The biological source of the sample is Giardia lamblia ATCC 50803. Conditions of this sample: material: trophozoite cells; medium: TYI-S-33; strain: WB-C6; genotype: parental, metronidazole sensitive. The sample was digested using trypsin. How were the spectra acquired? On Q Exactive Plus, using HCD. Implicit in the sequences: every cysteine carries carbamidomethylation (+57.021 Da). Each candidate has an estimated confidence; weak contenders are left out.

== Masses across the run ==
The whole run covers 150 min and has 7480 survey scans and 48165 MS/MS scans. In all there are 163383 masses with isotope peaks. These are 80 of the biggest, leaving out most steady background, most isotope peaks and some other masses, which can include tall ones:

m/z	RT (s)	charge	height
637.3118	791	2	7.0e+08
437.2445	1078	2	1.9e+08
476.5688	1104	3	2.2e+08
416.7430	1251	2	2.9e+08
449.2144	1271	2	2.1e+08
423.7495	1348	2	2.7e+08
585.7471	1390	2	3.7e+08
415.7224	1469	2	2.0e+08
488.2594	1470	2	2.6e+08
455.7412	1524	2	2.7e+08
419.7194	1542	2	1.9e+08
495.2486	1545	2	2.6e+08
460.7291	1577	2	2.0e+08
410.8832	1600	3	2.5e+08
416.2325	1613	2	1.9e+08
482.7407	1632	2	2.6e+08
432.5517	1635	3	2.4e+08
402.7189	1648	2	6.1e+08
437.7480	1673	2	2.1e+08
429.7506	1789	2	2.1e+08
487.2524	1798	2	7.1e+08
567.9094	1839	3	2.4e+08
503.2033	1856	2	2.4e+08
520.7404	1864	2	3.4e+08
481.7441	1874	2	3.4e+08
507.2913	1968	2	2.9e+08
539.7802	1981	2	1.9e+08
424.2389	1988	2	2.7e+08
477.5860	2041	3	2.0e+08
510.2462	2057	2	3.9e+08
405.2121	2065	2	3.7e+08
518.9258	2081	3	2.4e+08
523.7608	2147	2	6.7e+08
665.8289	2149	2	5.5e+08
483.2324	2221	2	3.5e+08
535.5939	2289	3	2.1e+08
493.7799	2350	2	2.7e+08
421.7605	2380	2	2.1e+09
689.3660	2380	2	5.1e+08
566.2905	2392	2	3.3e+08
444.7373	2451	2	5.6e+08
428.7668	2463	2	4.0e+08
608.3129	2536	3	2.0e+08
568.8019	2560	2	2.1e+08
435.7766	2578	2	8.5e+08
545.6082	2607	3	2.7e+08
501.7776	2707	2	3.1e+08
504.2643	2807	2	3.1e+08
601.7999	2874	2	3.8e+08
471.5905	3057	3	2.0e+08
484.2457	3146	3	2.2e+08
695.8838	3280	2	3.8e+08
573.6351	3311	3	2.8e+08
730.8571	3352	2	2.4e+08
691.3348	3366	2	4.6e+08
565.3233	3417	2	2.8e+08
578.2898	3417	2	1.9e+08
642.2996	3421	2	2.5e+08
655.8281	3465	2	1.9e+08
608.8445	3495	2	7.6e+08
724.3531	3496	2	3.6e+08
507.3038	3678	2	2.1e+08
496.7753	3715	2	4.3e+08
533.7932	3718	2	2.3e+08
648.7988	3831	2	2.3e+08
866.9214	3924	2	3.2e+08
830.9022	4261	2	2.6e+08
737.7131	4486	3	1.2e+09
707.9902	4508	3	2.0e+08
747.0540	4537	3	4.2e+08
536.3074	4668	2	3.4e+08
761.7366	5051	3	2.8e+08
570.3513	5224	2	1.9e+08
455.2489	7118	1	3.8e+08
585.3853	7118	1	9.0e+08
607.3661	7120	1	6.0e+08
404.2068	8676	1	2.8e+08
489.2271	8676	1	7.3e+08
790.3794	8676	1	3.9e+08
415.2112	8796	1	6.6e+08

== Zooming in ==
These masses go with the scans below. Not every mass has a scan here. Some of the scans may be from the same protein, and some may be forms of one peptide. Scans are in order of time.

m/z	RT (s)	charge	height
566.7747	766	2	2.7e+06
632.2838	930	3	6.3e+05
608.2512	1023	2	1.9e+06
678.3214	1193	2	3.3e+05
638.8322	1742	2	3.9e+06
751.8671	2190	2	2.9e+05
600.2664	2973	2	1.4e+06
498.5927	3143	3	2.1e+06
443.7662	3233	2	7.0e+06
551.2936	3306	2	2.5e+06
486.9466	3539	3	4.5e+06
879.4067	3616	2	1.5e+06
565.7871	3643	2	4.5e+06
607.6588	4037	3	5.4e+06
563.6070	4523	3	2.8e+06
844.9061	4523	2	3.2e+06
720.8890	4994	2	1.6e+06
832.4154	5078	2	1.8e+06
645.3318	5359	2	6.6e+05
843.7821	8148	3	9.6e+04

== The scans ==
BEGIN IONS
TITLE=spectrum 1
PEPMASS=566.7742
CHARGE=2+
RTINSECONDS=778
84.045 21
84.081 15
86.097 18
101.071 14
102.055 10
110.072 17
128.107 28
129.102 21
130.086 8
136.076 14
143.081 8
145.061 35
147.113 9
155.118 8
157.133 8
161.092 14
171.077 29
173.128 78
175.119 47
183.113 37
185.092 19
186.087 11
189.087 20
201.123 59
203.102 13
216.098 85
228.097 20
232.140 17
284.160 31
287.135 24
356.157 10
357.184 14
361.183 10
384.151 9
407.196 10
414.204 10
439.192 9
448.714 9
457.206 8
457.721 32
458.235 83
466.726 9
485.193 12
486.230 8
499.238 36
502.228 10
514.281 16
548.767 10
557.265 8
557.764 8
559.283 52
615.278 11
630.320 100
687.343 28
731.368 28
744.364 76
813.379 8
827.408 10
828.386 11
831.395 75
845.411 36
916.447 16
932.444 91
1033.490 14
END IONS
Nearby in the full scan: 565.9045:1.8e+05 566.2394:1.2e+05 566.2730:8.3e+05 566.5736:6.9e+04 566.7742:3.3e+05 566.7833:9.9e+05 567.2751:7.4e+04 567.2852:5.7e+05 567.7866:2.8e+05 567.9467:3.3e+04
Fragment annotation: 175.119 = y1+ +R; 232.140 = y2+ +G; 361.183 = y3+ +E; 630.320 = y6+ +PTA; 731.368 = y7+ +T; 845.411 = y8+ +N; 916.447 = y9+ +A; 145.061 = b2+ +SG; 216.098 = b3+ +A; 287.135 = b4+ +A; 502.228 = b6+ +NT; 357.184 = y7-H2O++; 827.408 = y8-H2O+; 828.386 = y8-NH3+; 384.151 = b5-NH3+; 557.265 = prec-H2O++; 557.764 = prec-NH3++; 84.045 = imm. E-H2O; 102.055 = imm. E
Best candidate: SGAANTPTAEGR as its M+1 isotope
Confidence in the match: 0.99

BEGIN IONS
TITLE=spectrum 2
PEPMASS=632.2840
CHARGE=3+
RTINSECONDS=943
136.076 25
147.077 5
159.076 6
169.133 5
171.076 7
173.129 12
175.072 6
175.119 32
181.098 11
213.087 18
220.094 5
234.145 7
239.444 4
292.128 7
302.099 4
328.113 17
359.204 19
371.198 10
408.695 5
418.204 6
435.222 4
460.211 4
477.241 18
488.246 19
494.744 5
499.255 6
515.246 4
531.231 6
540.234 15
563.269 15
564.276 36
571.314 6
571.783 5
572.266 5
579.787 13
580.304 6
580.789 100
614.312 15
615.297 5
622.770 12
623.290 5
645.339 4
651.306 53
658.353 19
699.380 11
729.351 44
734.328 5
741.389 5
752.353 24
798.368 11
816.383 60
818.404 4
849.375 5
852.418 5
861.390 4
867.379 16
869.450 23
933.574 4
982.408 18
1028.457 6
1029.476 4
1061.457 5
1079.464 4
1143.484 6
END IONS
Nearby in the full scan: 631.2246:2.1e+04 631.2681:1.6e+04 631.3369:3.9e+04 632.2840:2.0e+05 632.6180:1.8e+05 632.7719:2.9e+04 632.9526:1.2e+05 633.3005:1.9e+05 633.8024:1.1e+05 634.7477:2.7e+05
Fragment annotation: 175.119 = y1+ +R; 477.241 = y4+ +NTS; 564.276 = y5+ +S; 651.306 = y6+ +S; 752.353 = y7+ +T; 867.379 = y8+ +D; 982.408 = y9+ +D; 1079.464 = y10+ +P; 540.234 = y10++; 175.072 = b2+ +SS; 418.204 = b4+ +SR; 729.351 = b7+ +PVD; 816.383 = b8+ +S; 408.695 = b8++; 1028.457 = b10+ +PD; 1143.484 = b11+ +D; 622.770 = b12++ +T; 460.211 = y4-NH3+; 849.375 = y8-H2O+; 1061.457 = y10-H2O+; 531.231 = y10-H2O++; 798.368 = b8-H2O+; 147.077 = a2+; 213.087 = internal PD; 328.113 = internal PDD
Best candidate: SSSRPVDSPDDTSSNTSR
Confidence in the match: 0.99

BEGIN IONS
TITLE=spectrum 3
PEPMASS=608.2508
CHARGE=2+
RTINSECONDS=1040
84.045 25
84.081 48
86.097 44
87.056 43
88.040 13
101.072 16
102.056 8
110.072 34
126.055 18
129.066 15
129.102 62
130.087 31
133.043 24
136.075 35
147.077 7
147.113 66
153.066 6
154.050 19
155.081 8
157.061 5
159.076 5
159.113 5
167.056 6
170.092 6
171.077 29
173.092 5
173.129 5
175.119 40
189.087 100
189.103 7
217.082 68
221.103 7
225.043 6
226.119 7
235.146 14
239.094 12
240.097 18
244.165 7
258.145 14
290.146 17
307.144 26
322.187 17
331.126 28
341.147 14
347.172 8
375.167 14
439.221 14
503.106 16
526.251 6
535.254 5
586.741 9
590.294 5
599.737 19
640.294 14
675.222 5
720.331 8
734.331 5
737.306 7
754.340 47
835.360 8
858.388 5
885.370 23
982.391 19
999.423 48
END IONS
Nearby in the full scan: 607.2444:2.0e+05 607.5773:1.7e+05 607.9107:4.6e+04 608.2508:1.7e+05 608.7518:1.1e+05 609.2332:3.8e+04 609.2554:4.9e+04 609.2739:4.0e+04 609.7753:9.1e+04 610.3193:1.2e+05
Fragment annotation: 147.113 = y1+ +K; 439.221 = y3+ +YE; 526.251 = y4+ +S; 640.294 = y5+ +N; 754.340 = y6+ +N; 885.370 = y7+ +M; 999.423 = y8+ +N; 217.082 = b2+ +SE; 331.126 = b3+ +N; 129.102 = y1-H2O+; 130.087 = y1-NH3+; 258.145 = y2-H2O+; 737.306 = y6-NH3+; 982.391 = y8-NH3+; 189.087 = a2+; 599.737 = prec-NH3++; 84.045 = imm. E-H2O; 84.081 = imm. K-NH3; 87.056 = imm. N; 102.056 = imm. E; 136.075 = imm. Y
Best candidate: SENMNNSYEK
Confidence in the match: 0.99

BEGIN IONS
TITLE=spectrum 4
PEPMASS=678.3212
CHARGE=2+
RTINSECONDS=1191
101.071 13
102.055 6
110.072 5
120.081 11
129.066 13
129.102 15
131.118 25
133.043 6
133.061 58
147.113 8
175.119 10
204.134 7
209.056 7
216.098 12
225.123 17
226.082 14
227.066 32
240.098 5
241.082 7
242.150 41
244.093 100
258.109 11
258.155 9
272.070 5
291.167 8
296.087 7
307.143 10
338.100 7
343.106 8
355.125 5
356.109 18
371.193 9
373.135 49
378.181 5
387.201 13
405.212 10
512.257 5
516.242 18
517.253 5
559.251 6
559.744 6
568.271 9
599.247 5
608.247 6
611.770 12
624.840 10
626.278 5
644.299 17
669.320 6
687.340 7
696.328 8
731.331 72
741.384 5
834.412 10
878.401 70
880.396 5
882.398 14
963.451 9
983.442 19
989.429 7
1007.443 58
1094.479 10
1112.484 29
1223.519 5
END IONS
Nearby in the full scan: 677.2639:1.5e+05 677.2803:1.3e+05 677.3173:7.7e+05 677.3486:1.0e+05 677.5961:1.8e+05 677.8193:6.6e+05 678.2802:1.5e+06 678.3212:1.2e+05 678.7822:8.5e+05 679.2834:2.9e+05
Fragment annotation: 147.113 = y1+ +K; 204.134 = y2+ +G; 291.167 = y3+ +S; 405.212 = y4+ +N; 568.271 = y5+ +Y; 696.328 = y6+ +Q; 882.398 = y8+ +GE; 983.442 = y9+ +T; 1112.484 = y10+ +E; 242.150 = b2+ +IQ; 371.193 = b3+ +E; 129.102 = y1-H2O+; 387.201 = y4-H2O+; 1094.479 = y10-H2O+; 1223.519 = y11-NH3+; 611.770 = y11-H2O++; 225.123 = b2-NH3+; 101.071 = imm. Q; 102.055 = imm. E
Best candidate: IQETGEQYNSGK as its M+2 isotope
Confidence in the match: 0.99

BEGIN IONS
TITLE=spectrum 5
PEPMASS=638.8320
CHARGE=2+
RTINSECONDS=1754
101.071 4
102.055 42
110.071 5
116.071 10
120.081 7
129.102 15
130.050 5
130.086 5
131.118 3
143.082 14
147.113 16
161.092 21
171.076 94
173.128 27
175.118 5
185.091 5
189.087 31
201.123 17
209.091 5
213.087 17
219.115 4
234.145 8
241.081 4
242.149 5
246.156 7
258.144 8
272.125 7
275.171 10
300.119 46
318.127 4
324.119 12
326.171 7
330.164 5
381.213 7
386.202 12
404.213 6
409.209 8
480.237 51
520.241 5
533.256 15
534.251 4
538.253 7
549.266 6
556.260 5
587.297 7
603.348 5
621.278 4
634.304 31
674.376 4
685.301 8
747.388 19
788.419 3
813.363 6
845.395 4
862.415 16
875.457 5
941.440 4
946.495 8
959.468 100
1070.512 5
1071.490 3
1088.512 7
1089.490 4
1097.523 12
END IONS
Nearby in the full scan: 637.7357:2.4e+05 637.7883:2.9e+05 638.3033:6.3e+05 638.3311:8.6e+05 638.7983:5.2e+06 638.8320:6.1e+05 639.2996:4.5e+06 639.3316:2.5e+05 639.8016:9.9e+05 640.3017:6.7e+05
Fragment annotation: 147.113 = y1+ +K; 275.171 = y2+ +Q; 603.348 = y5+ +SLQ; 674.376 = y6+ +A; 788.419 = y7+ +N; 875.457 = y8+ +S; 946.495 = y9+ +A; 201.123 = b2+ +SL; 330.164 = b3+ +E; 129.102 = y1-H2O+; 130.086 = y1-NH3+; 258.144 = y2-NH3+; 386.202 = y3-NH3+; 173.128 = a2+; 101.071 = imm. Q; 102.055 = imm. E
Best candidate: SLEASNASLQQK as its M+1 isotope
Confidence in the match: 0.90

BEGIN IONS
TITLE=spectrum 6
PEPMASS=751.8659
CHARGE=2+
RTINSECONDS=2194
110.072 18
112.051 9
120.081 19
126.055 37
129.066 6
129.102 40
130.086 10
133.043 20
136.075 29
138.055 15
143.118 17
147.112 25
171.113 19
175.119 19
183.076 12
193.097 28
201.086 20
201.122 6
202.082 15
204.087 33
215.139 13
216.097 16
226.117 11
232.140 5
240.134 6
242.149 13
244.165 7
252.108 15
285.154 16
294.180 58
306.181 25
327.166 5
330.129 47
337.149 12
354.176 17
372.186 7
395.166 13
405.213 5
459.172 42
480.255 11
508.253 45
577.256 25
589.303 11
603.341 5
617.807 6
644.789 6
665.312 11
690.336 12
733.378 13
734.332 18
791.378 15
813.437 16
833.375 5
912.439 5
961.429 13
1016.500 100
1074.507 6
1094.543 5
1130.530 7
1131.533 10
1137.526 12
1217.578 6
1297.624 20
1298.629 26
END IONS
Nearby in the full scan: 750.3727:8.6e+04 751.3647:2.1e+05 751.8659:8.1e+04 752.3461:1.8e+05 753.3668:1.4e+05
Fragment annotation: 175.119 = y1+ +R; 232.140 = y2+ +G; 577.256 = y5+ +SEE; 690.336 = y6+ +I; 791.378 = y7+ +T; 1016.500 = y9+ +PQ; 1130.530 = y10+ +N; 1217.578 = y11+ +S; 171.113 = b2+ +GI; 285.154 = b3+ +N; 372.186 = b4+ +S; 354.176 = b4-H2O+; 143.118 = a2+; 327.166 = internal PQT; 1131.533 = y10+ isotope
Best candidate: GINSNPQTISEEGR as its M+1 isotope
Confidence in the match: 0.99

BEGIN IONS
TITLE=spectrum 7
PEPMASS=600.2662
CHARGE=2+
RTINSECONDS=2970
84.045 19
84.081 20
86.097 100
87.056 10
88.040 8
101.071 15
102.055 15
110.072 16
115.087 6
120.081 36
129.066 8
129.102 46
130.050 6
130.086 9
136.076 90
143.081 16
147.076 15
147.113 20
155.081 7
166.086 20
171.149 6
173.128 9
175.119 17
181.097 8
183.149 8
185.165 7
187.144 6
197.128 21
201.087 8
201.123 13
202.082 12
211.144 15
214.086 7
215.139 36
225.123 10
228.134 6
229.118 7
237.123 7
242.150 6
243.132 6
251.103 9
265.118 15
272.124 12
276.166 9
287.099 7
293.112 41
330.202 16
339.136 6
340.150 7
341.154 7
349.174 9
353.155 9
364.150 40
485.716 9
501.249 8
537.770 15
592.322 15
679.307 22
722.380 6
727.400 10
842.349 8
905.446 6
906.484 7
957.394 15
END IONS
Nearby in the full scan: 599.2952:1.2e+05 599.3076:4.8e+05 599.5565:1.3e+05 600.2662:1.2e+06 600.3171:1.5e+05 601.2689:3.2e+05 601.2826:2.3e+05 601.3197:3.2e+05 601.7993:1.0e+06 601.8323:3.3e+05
Fragment annotation: 147.113 = y1+ +K; 349.174 = y3+ +SD; 679.307 = y6+ +GCL; 957.394 = y8+ +DY; 243.132 = b2+ +EI; 129.102 = y1-H2O+; 130.086 = y1-NH3+; 225.123 = b2-H2O+; 340.150 = b3-H2O+; 102.055 = a1+; 215.139 = a2+; 84.045 = imm. E-H2O; 84.081 = imm. K-NH3; 86.097 = imm. L/I; 88.040 = imm. D; 136.076 = imm. Y
Best candidate: EIDYGCLSDK
Confidence in the match: 0.90

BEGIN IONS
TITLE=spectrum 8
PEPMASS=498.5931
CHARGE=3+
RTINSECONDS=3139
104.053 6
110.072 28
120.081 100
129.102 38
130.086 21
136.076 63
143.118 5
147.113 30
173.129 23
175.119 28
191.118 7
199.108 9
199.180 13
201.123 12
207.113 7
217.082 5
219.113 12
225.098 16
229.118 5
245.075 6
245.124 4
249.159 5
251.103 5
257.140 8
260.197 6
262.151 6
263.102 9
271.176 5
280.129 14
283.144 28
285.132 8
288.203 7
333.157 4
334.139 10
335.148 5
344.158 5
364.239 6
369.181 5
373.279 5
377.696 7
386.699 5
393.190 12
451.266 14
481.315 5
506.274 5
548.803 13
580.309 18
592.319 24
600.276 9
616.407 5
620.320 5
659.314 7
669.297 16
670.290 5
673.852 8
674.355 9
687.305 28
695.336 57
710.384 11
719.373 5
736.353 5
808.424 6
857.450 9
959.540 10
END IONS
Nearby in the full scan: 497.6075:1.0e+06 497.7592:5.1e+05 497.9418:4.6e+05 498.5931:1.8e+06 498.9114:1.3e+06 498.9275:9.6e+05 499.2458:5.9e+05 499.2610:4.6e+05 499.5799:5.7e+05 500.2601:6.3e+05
Fragment annotation: 147.113 = y1+ +K; 260.197 = y2+ +L; 373.279 = y3+ +L; 616.407 = y5+ +KD; 959.540 = y8+ +DEV; 548.803 = y9++ +H; 592.319 = y10++ +S; 673.852 = y11++ +Y; 129.102 = y1-H2O+; 130.086 = y1-NH3+; 283.144 = a2+; 110.072 = imm. H; 120.081 = imm. F; 136.076 = imm. Y; 674.355 = y11++ isotope
Best candidate: FYSHDEVKDLLK
Confidence in the match: 0.99
Further peaks fit a co-eluting peptide: ADREQSIDEYLR [z=3] - 175.119 = y1+; 288.203 = y2+; 451.266 = y3+; 580.309 = y4+; 600.276 = b5+; 687.305 = b6+; 695.336 = y5+; 808.424 = y6+

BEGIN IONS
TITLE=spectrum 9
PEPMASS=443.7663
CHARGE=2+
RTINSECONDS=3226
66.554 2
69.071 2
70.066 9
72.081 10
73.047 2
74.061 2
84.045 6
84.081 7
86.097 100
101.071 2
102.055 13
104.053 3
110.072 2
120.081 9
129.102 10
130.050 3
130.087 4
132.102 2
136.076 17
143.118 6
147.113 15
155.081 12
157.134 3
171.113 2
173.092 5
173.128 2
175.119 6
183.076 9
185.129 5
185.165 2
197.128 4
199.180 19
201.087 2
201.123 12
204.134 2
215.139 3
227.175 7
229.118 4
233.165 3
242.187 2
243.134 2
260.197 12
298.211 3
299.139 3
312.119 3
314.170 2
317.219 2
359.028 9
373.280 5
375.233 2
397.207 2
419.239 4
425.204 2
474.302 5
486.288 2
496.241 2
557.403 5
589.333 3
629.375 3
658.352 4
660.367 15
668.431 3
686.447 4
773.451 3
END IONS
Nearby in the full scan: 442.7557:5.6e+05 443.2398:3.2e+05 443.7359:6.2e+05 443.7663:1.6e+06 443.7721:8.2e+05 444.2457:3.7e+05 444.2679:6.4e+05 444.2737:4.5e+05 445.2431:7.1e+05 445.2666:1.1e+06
Fragment annotation: 147.113 = y1+ +K; 260.197 = y2+ +L; 373.280 = y3+ +L; 557.403 = y5+ +IA; 686.447 = y6+ +E; 201.087 = b2+ +EA; 129.102 = y1-H2O+; 130.087 = y1-NH3+; 242.187 = y2-H2O+; 668.431 = y6-H2O+; 183.076 = b2-H2O+; 312.119 = b3-H2O+; 425.204 = b4-H2O+; 496.241 = b5-H2O+; 102.055 = a1+; 173.092 = a2+; 157.134 = internal IA-CO; 185.129 = internal IA; 199.180 = internal LL-CO; 215.139 = internal EI-CO; 227.175 = internal LL; 243.134 = internal EI; 298.211 = internal IAL; 314.170 = internal AEI; 84.045 = imm. E-H2O; 84.081 = imm. K-NH3; 86.097 = imm. L/I
Best candidate: EAEIALLK
Confidence in the match: 0.85

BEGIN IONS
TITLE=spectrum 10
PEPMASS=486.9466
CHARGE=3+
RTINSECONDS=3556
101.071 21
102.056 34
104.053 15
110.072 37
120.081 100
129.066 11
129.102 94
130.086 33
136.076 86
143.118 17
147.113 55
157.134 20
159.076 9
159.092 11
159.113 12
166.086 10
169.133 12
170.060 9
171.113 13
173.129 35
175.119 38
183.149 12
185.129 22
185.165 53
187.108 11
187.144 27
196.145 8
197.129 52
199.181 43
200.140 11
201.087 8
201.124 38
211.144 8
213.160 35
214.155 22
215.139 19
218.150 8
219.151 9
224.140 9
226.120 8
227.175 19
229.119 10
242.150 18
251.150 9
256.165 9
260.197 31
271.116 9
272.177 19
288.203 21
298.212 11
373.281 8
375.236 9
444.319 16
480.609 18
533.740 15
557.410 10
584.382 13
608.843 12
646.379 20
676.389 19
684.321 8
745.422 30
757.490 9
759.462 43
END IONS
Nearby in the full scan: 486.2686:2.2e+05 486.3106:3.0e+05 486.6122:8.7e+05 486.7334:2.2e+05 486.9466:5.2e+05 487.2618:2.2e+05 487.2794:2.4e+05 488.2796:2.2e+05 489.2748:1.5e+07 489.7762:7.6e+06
Fragment annotation: 147.113 = y1+ +K; 260.197 = y2+ +L; 373.281 = y3+ +L; 187.144 = y3++; 444.319 = y4+ +A; 608.843 = y11++; 242.150 = b2+ +QL; 129.102 = y1-H2O+; 130.086 = y1-NH3+; 224.140 = b2-H2O+; 684.321 = b6-NH3+; 101.071 = a1+; 214.155 = a2+; 480.609 = prec-H2O+++; 298.212 = internal IAL; 102.056 = imm. E
Best candidate: QLSDKEAEIALLK as its M+1 isotope
Confidence in the match: 0.99

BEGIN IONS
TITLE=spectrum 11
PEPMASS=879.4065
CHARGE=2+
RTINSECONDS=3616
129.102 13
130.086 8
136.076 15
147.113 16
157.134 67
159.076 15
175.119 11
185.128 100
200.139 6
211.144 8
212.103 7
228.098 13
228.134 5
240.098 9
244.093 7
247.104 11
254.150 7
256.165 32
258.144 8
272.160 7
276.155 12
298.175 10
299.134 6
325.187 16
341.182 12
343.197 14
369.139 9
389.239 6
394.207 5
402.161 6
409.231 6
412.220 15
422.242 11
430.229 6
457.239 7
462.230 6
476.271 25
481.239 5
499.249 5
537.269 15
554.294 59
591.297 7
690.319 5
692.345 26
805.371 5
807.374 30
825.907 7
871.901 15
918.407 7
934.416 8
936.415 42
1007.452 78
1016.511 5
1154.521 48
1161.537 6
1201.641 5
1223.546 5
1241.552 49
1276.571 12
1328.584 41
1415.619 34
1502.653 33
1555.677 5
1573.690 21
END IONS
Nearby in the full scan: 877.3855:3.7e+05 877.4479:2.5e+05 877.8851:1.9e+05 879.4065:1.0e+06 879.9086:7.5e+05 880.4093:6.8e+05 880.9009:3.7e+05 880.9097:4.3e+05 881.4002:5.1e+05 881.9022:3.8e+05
Fragment annotation: 147.113 = y1+ +K; 276.155 = y2+ +E; 389.239 = y3+ +L; 476.271 = y4+ +S; 591.297 = y5+ +D; 692.345 = y6+ +T; 807.374 = y7+ +D; 936.415 = y8+ +E; 1007.452 = y9+ +A; 1154.521 = y10+ +F; 1241.552 = y11+ +S; 1328.584 = y12+ +S; 1415.619 = y13+ +S; 1502.653 = y14+ +S; 1573.690 = y15+ +A; 185.128 = b2+ +AL; 256.165 = b3+ +A; 343.197 = b4+ +S; 430.229 = b5+ +S; 129.102 = y1-H2O+; 130.086 = y1-NH3+; 258.144 = y2-H2O+; 918.407 = y8-H2O+; 1223.546 = y11-H2O+; 1555.677 = y15-H2O+; 325.187 = b4-H2O+; 412.220 = b5-H2O+; 499.249 = b6-H2O+; 157.134 = a2+; 159.076 = internal AS; 254.150 = internal LAS-H2O; 272.160 = internal LAS
Best candidate: ALASSSSFAEDTDSLEK
Confidence in the match: 0.99

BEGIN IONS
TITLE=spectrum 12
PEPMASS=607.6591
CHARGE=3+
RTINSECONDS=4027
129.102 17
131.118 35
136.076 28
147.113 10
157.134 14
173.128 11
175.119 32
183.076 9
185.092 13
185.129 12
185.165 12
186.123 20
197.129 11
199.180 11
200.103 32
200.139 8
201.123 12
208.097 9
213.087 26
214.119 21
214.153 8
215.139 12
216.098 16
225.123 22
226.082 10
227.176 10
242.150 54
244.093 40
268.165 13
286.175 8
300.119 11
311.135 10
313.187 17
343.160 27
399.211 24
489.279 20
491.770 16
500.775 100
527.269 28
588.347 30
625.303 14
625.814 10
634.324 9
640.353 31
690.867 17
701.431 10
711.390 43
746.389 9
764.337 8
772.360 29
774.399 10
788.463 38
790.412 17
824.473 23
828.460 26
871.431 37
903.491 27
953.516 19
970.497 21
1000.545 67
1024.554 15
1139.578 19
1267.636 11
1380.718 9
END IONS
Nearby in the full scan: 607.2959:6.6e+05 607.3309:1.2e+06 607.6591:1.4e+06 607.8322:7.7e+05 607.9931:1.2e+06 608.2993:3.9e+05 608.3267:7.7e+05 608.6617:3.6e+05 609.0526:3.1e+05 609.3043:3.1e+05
Fragment annotation: 175.119 = y1+ +R; 399.211 = y3+ +SH; 527.269 = y4+ +Q; 640.353 = y5+ +L; 711.390 = y6+ +A; 824.473 = y7+ +L; 953.516 = y8+ +E; 1024.554 = y9+ +A; 1139.578 = y10+ +D; 1267.636 = y11+ +Q; 634.324 = y11++; 1380.718 = y12+ +L; 690.867 = y12++; 790.412 = y14++ +AQ; 242.150 = b2+ +LQ; 313.187 = b3+ +A; 625.814 = y11-NH3++; 225.123 = b2-NH3+; 214.153 = a2+
Best candidate: LQAQLQDAELALQSHR
Confidence in the match: 0.99

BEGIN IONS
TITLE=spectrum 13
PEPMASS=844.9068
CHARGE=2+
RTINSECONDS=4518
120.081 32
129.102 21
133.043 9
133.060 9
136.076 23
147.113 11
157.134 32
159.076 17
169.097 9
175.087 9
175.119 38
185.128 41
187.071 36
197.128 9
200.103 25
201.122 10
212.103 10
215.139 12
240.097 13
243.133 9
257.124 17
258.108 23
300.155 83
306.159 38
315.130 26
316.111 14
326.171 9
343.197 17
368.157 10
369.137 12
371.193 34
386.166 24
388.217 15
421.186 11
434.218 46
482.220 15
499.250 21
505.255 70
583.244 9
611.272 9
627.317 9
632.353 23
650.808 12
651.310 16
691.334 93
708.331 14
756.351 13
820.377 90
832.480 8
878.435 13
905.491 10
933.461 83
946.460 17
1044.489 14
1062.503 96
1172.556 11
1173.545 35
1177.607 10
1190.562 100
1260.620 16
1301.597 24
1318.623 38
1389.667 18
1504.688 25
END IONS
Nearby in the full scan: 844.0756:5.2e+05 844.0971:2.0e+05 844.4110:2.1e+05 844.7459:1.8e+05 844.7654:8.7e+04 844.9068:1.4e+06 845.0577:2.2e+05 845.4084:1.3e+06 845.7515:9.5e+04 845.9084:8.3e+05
Fragment annotation: 175.119 = y1+ +R; 306.159 = y2+ +M; 434.218 = y3+ +Q; 505.255 = y4+ +A; 691.334 = y5+ +W; 820.377 = y6+ +E; 933.461 = y7+ +L; 1062.503 = y8+ +E; 1190.562 = y9+ +Q; 1318.623 = y10+ +Q; 1389.667 = y11+ +A; 1504.688 = y12+ +D; 185.128 = b2+ +IA; 300.155 = b3+ +D; 371.193 = b4+ +A; 499.250 = b5+ +Q; 756.351 = b7+ +QE; 1044.489 = y8-H2O+; 1172.556 = y9-H2O+; 1173.545 = y9-NH3+; 1301.597 = y10-NH3+; 650.808 = y10-H2O++; 482.220 = b5-NH3+; 157.134 = a2+; 343.197 = a4+; 159.076 = internal AD-CO; 187.071 = internal AD; 200.103 = internal AQ; 215.139 = internal EL-CO; 240.097 = internal QE-H2O; 243.133 = internal EL; 257.124 = internal QQ; 258.108 = internal QE; 315.130 = internal DAQ; 368.157 = internal QQE-H2O; 386.166 = internal QQE; 651.310 = y10-H2O++ isotope
Best candidate: IADAQQELEWAQMR
Confidence in the match: 0.99

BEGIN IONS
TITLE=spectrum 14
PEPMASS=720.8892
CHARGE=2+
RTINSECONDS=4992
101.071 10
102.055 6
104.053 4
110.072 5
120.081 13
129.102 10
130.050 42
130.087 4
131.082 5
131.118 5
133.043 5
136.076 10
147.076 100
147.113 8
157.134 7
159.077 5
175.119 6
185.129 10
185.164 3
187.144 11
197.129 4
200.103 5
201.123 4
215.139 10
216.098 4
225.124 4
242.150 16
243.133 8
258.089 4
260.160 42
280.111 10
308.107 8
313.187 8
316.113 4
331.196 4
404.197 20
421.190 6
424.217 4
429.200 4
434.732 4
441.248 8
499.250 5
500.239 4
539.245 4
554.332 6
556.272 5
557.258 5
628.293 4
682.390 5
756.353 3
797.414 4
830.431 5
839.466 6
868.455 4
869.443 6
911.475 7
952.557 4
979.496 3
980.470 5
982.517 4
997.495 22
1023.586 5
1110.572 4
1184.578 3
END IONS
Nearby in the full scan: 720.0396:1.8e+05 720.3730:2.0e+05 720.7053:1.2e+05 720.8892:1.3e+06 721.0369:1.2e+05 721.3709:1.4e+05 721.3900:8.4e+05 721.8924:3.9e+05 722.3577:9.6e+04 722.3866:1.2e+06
Against scan 12, this peptide measures about 380.19 Da lighter. Recurring here: that scan's b2+ and b3+. Moved by the same mass: scan 12's y4+ to 147.076 (y1+ here), y5+ to 260.160 (y2+ here), y6+ to 331.196 (y3+ here).
Fragment annotation: 147.076 = y1+ +Q; 260.160 = y2+ +L; 331.196 = y3+ +A; 242.150 = b2+ +LQ; 313.187 = b3+ +A; 441.248 = b4+ +Q; 554.332 = b5+ +L; 682.390 = b6+ +Q; 797.414 = b7+ +D; 868.455 = b8+ +A; 997.495 = b9+ +E; 1110.572 = b10+ +L; 130.050 = y1-NH3+; 243.133 = y2-NH3+; 869.443 = y8-H2O+; 982.517 = y9-H2O+; 225.124 = b2-NH3+; 424.217 = b4-NH3+; 979.496 = b9-H2O+; 980.470 = b9-NH3+; 157.134 = internal LA-CO; 185.129 = internal LA; 200.103 = internal QA; 316.113 = internal DAE; 429.200 = internal DAEL; 101.071 = imm. Q; 102.055 = imm. E
Best candidate: LQAQLQDAELALQ
Confidence in the match: 0.99

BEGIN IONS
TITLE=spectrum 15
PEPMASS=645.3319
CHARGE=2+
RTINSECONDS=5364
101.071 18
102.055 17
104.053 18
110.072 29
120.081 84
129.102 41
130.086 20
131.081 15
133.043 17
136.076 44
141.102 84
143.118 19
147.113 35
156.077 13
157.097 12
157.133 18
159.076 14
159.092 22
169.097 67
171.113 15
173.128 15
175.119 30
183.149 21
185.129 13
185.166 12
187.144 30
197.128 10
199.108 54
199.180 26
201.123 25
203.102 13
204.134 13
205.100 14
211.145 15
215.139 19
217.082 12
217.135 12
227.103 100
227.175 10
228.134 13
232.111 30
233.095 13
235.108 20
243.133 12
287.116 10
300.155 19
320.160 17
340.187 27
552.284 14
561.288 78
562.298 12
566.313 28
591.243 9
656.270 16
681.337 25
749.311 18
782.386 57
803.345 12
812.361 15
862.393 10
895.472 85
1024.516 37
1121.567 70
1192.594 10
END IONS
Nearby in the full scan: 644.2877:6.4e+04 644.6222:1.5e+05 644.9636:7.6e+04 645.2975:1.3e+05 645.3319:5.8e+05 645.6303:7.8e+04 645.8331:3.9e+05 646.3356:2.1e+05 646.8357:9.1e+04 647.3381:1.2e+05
Fragment annotation: 175.119 = y1+ +R; 566.313 = y4+ +MLF; 681.337 = y5+ +D; 782.386 = y6+ +T; 895.472 = y7+ +L; 1024.516 = y8+ +E; 1121.567 = y9+ +P; 561.288 = y9++; 1192.594 = y10+ +A; 169.097 = b2+ +PA; 552.284 = y9-H2O++; 141.102 = a2+; 187.144 = internal LT-CO; 197.128 = internal LT-H2O; 199.108 = internal PE-CO; 215.139 = internal LT; 217.082 = internal TD; 227.103 = internal PE; 243.133 = internal EL; 340.187 = internal PEL; 102.055 = imm. E; 104.053 = imm. M; 120.081 = imm. F
Best candidate: PAPELTDMLFR
Confidence in the match: 0.99

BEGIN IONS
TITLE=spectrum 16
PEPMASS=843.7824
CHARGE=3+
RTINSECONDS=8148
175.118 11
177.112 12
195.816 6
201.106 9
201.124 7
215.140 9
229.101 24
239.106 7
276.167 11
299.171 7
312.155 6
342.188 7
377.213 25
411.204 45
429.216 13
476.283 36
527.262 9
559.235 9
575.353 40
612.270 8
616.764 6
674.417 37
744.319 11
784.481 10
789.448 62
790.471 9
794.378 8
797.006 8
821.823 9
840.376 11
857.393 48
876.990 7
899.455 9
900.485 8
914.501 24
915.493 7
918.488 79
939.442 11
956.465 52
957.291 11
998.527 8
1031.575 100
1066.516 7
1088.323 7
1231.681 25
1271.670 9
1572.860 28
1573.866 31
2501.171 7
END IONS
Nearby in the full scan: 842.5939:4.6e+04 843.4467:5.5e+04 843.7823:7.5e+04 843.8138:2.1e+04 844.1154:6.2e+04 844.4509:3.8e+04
Fragment annotation: 175.118 = y1+ +R; 276.167 = y2+ +T; 377.213 = y3+ +T; 476.283 = y4+ +V; 575.353 = y5+ +V; 674.417 = y6+ +V; 789.448 = y7+ +D; 918.488 = y8+ +E; 1031.575 = y9+ +L; 1231.681 = y11+ +SI; 1572.860 = y14+ +PML; 299.171 = b3+ +AVQ; 744.319 = b7+; 857.393 = b8+ +I; 956.465 = b9+ +V; 900.485 = y8-H2O+; 612.270 = b6-H2O+; 840.376 = b8-NH3+; 939.442 = b9-NH3+; 201.106 = internal PM-CO; 201.124 = internal LS; 229.101 = internal PM; 429.216 = internal PMLS; 1573.866 = y14+ isotope
Best candidate: AVQSDENIVPMLSILEDVVVTTR as its M+1 isotope
Confidence in the match: 0.99

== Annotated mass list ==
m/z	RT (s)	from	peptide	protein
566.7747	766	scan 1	SGAANTPTAEGR as its M+1 isotope	Coiled-coil protein (A8BNH0)
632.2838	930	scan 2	SSSRPVDSPDDTSSNTSR	26S proteasome non-ATPase regulatory subunit 2 (A8BN51)
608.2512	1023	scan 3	SENMNNSYEK	Coiled-coil protein (A8BNH0)
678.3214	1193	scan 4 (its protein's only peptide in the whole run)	IQETGEQYNSGK as its M+2 isotope	non-specific serine/threonine protein kinase (A8BBR0) (rests on one peptide)
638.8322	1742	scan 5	SLEASNASLQQK as its M+1 isotope	Coiled-coil protein (A8BNH0)
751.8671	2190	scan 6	GINSNPQTISEEGR as its M+1 isotope	26S proteasome non-ATPase regulatory subunit 2 (A8BN51)
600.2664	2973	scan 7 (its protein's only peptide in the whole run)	EIDYGCLSDK	non-specific serine/threonine protein kinase (A8BBR0) (rests on one peptide)
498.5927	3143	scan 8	FYSHDEVKDLLK	Coiled-coil protein (A8BNH0)
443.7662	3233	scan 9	EAEIALLK	Coiled-coil protein (A8BNH0)
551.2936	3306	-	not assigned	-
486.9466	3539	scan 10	QLSDKEAEIALLK as its M+1 isotope	Coiled-coil protein (A8BNH0)
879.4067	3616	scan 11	ALASSSSFAEDTDSLEK	26S proteasome non-ATPase regulatory subunit 2 (A8BN51)
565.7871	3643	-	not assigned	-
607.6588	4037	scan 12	LQAQLQDAELALQSHR	Coiled-coil protein (A8BNH0)
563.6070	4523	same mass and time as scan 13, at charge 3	IADAQQELEWAQMR	Coiled-coil protein (A8BNH0)
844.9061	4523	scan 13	IADAQQELEWAQMR	Coiled-coil protein (A8BNH0)
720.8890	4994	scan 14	LQAQLQDAELALQ	Coiled-coil protein (A8BNH0)
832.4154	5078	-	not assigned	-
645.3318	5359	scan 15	PAPELTDMLFR	26S proteasome non-ATPase regulatory subunit 2 (A8BN51)
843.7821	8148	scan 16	AVQSDENIVPMLSILEDVVVTTR as its M+1 isotope	26S proteasome non-ATPase regulatory subunit 2 (A8BN51)

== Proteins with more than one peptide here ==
- Scans 1, 3, 5, 8, 9, 10, 12, 13 and 14: 9 peptides of Coiled-coil protein (GL50803_009515, A8BNH0). These scans cover residues 1158-1192, 1229-1244, 1285-1296, 1304-1317 and 1332-1343 of its 1374 residues.
- Scans 2, 6, 11, 15 and 16: 5 peptides of 26S proteasome non-ATPase regulatory subunit 2 (GL50803_0033166, A8BN51). These scans cover residues 313-329, 588-601, 882-899, 1012-1022 and 1201-1223 of its 1232 residues.
- Scans 4 and 7: 2 peptides of non-specific serine/threonine protein kinase (GL50803_009289, A8BBR0). These scans cover residues 39-48 and 275-286 of its 627 residues.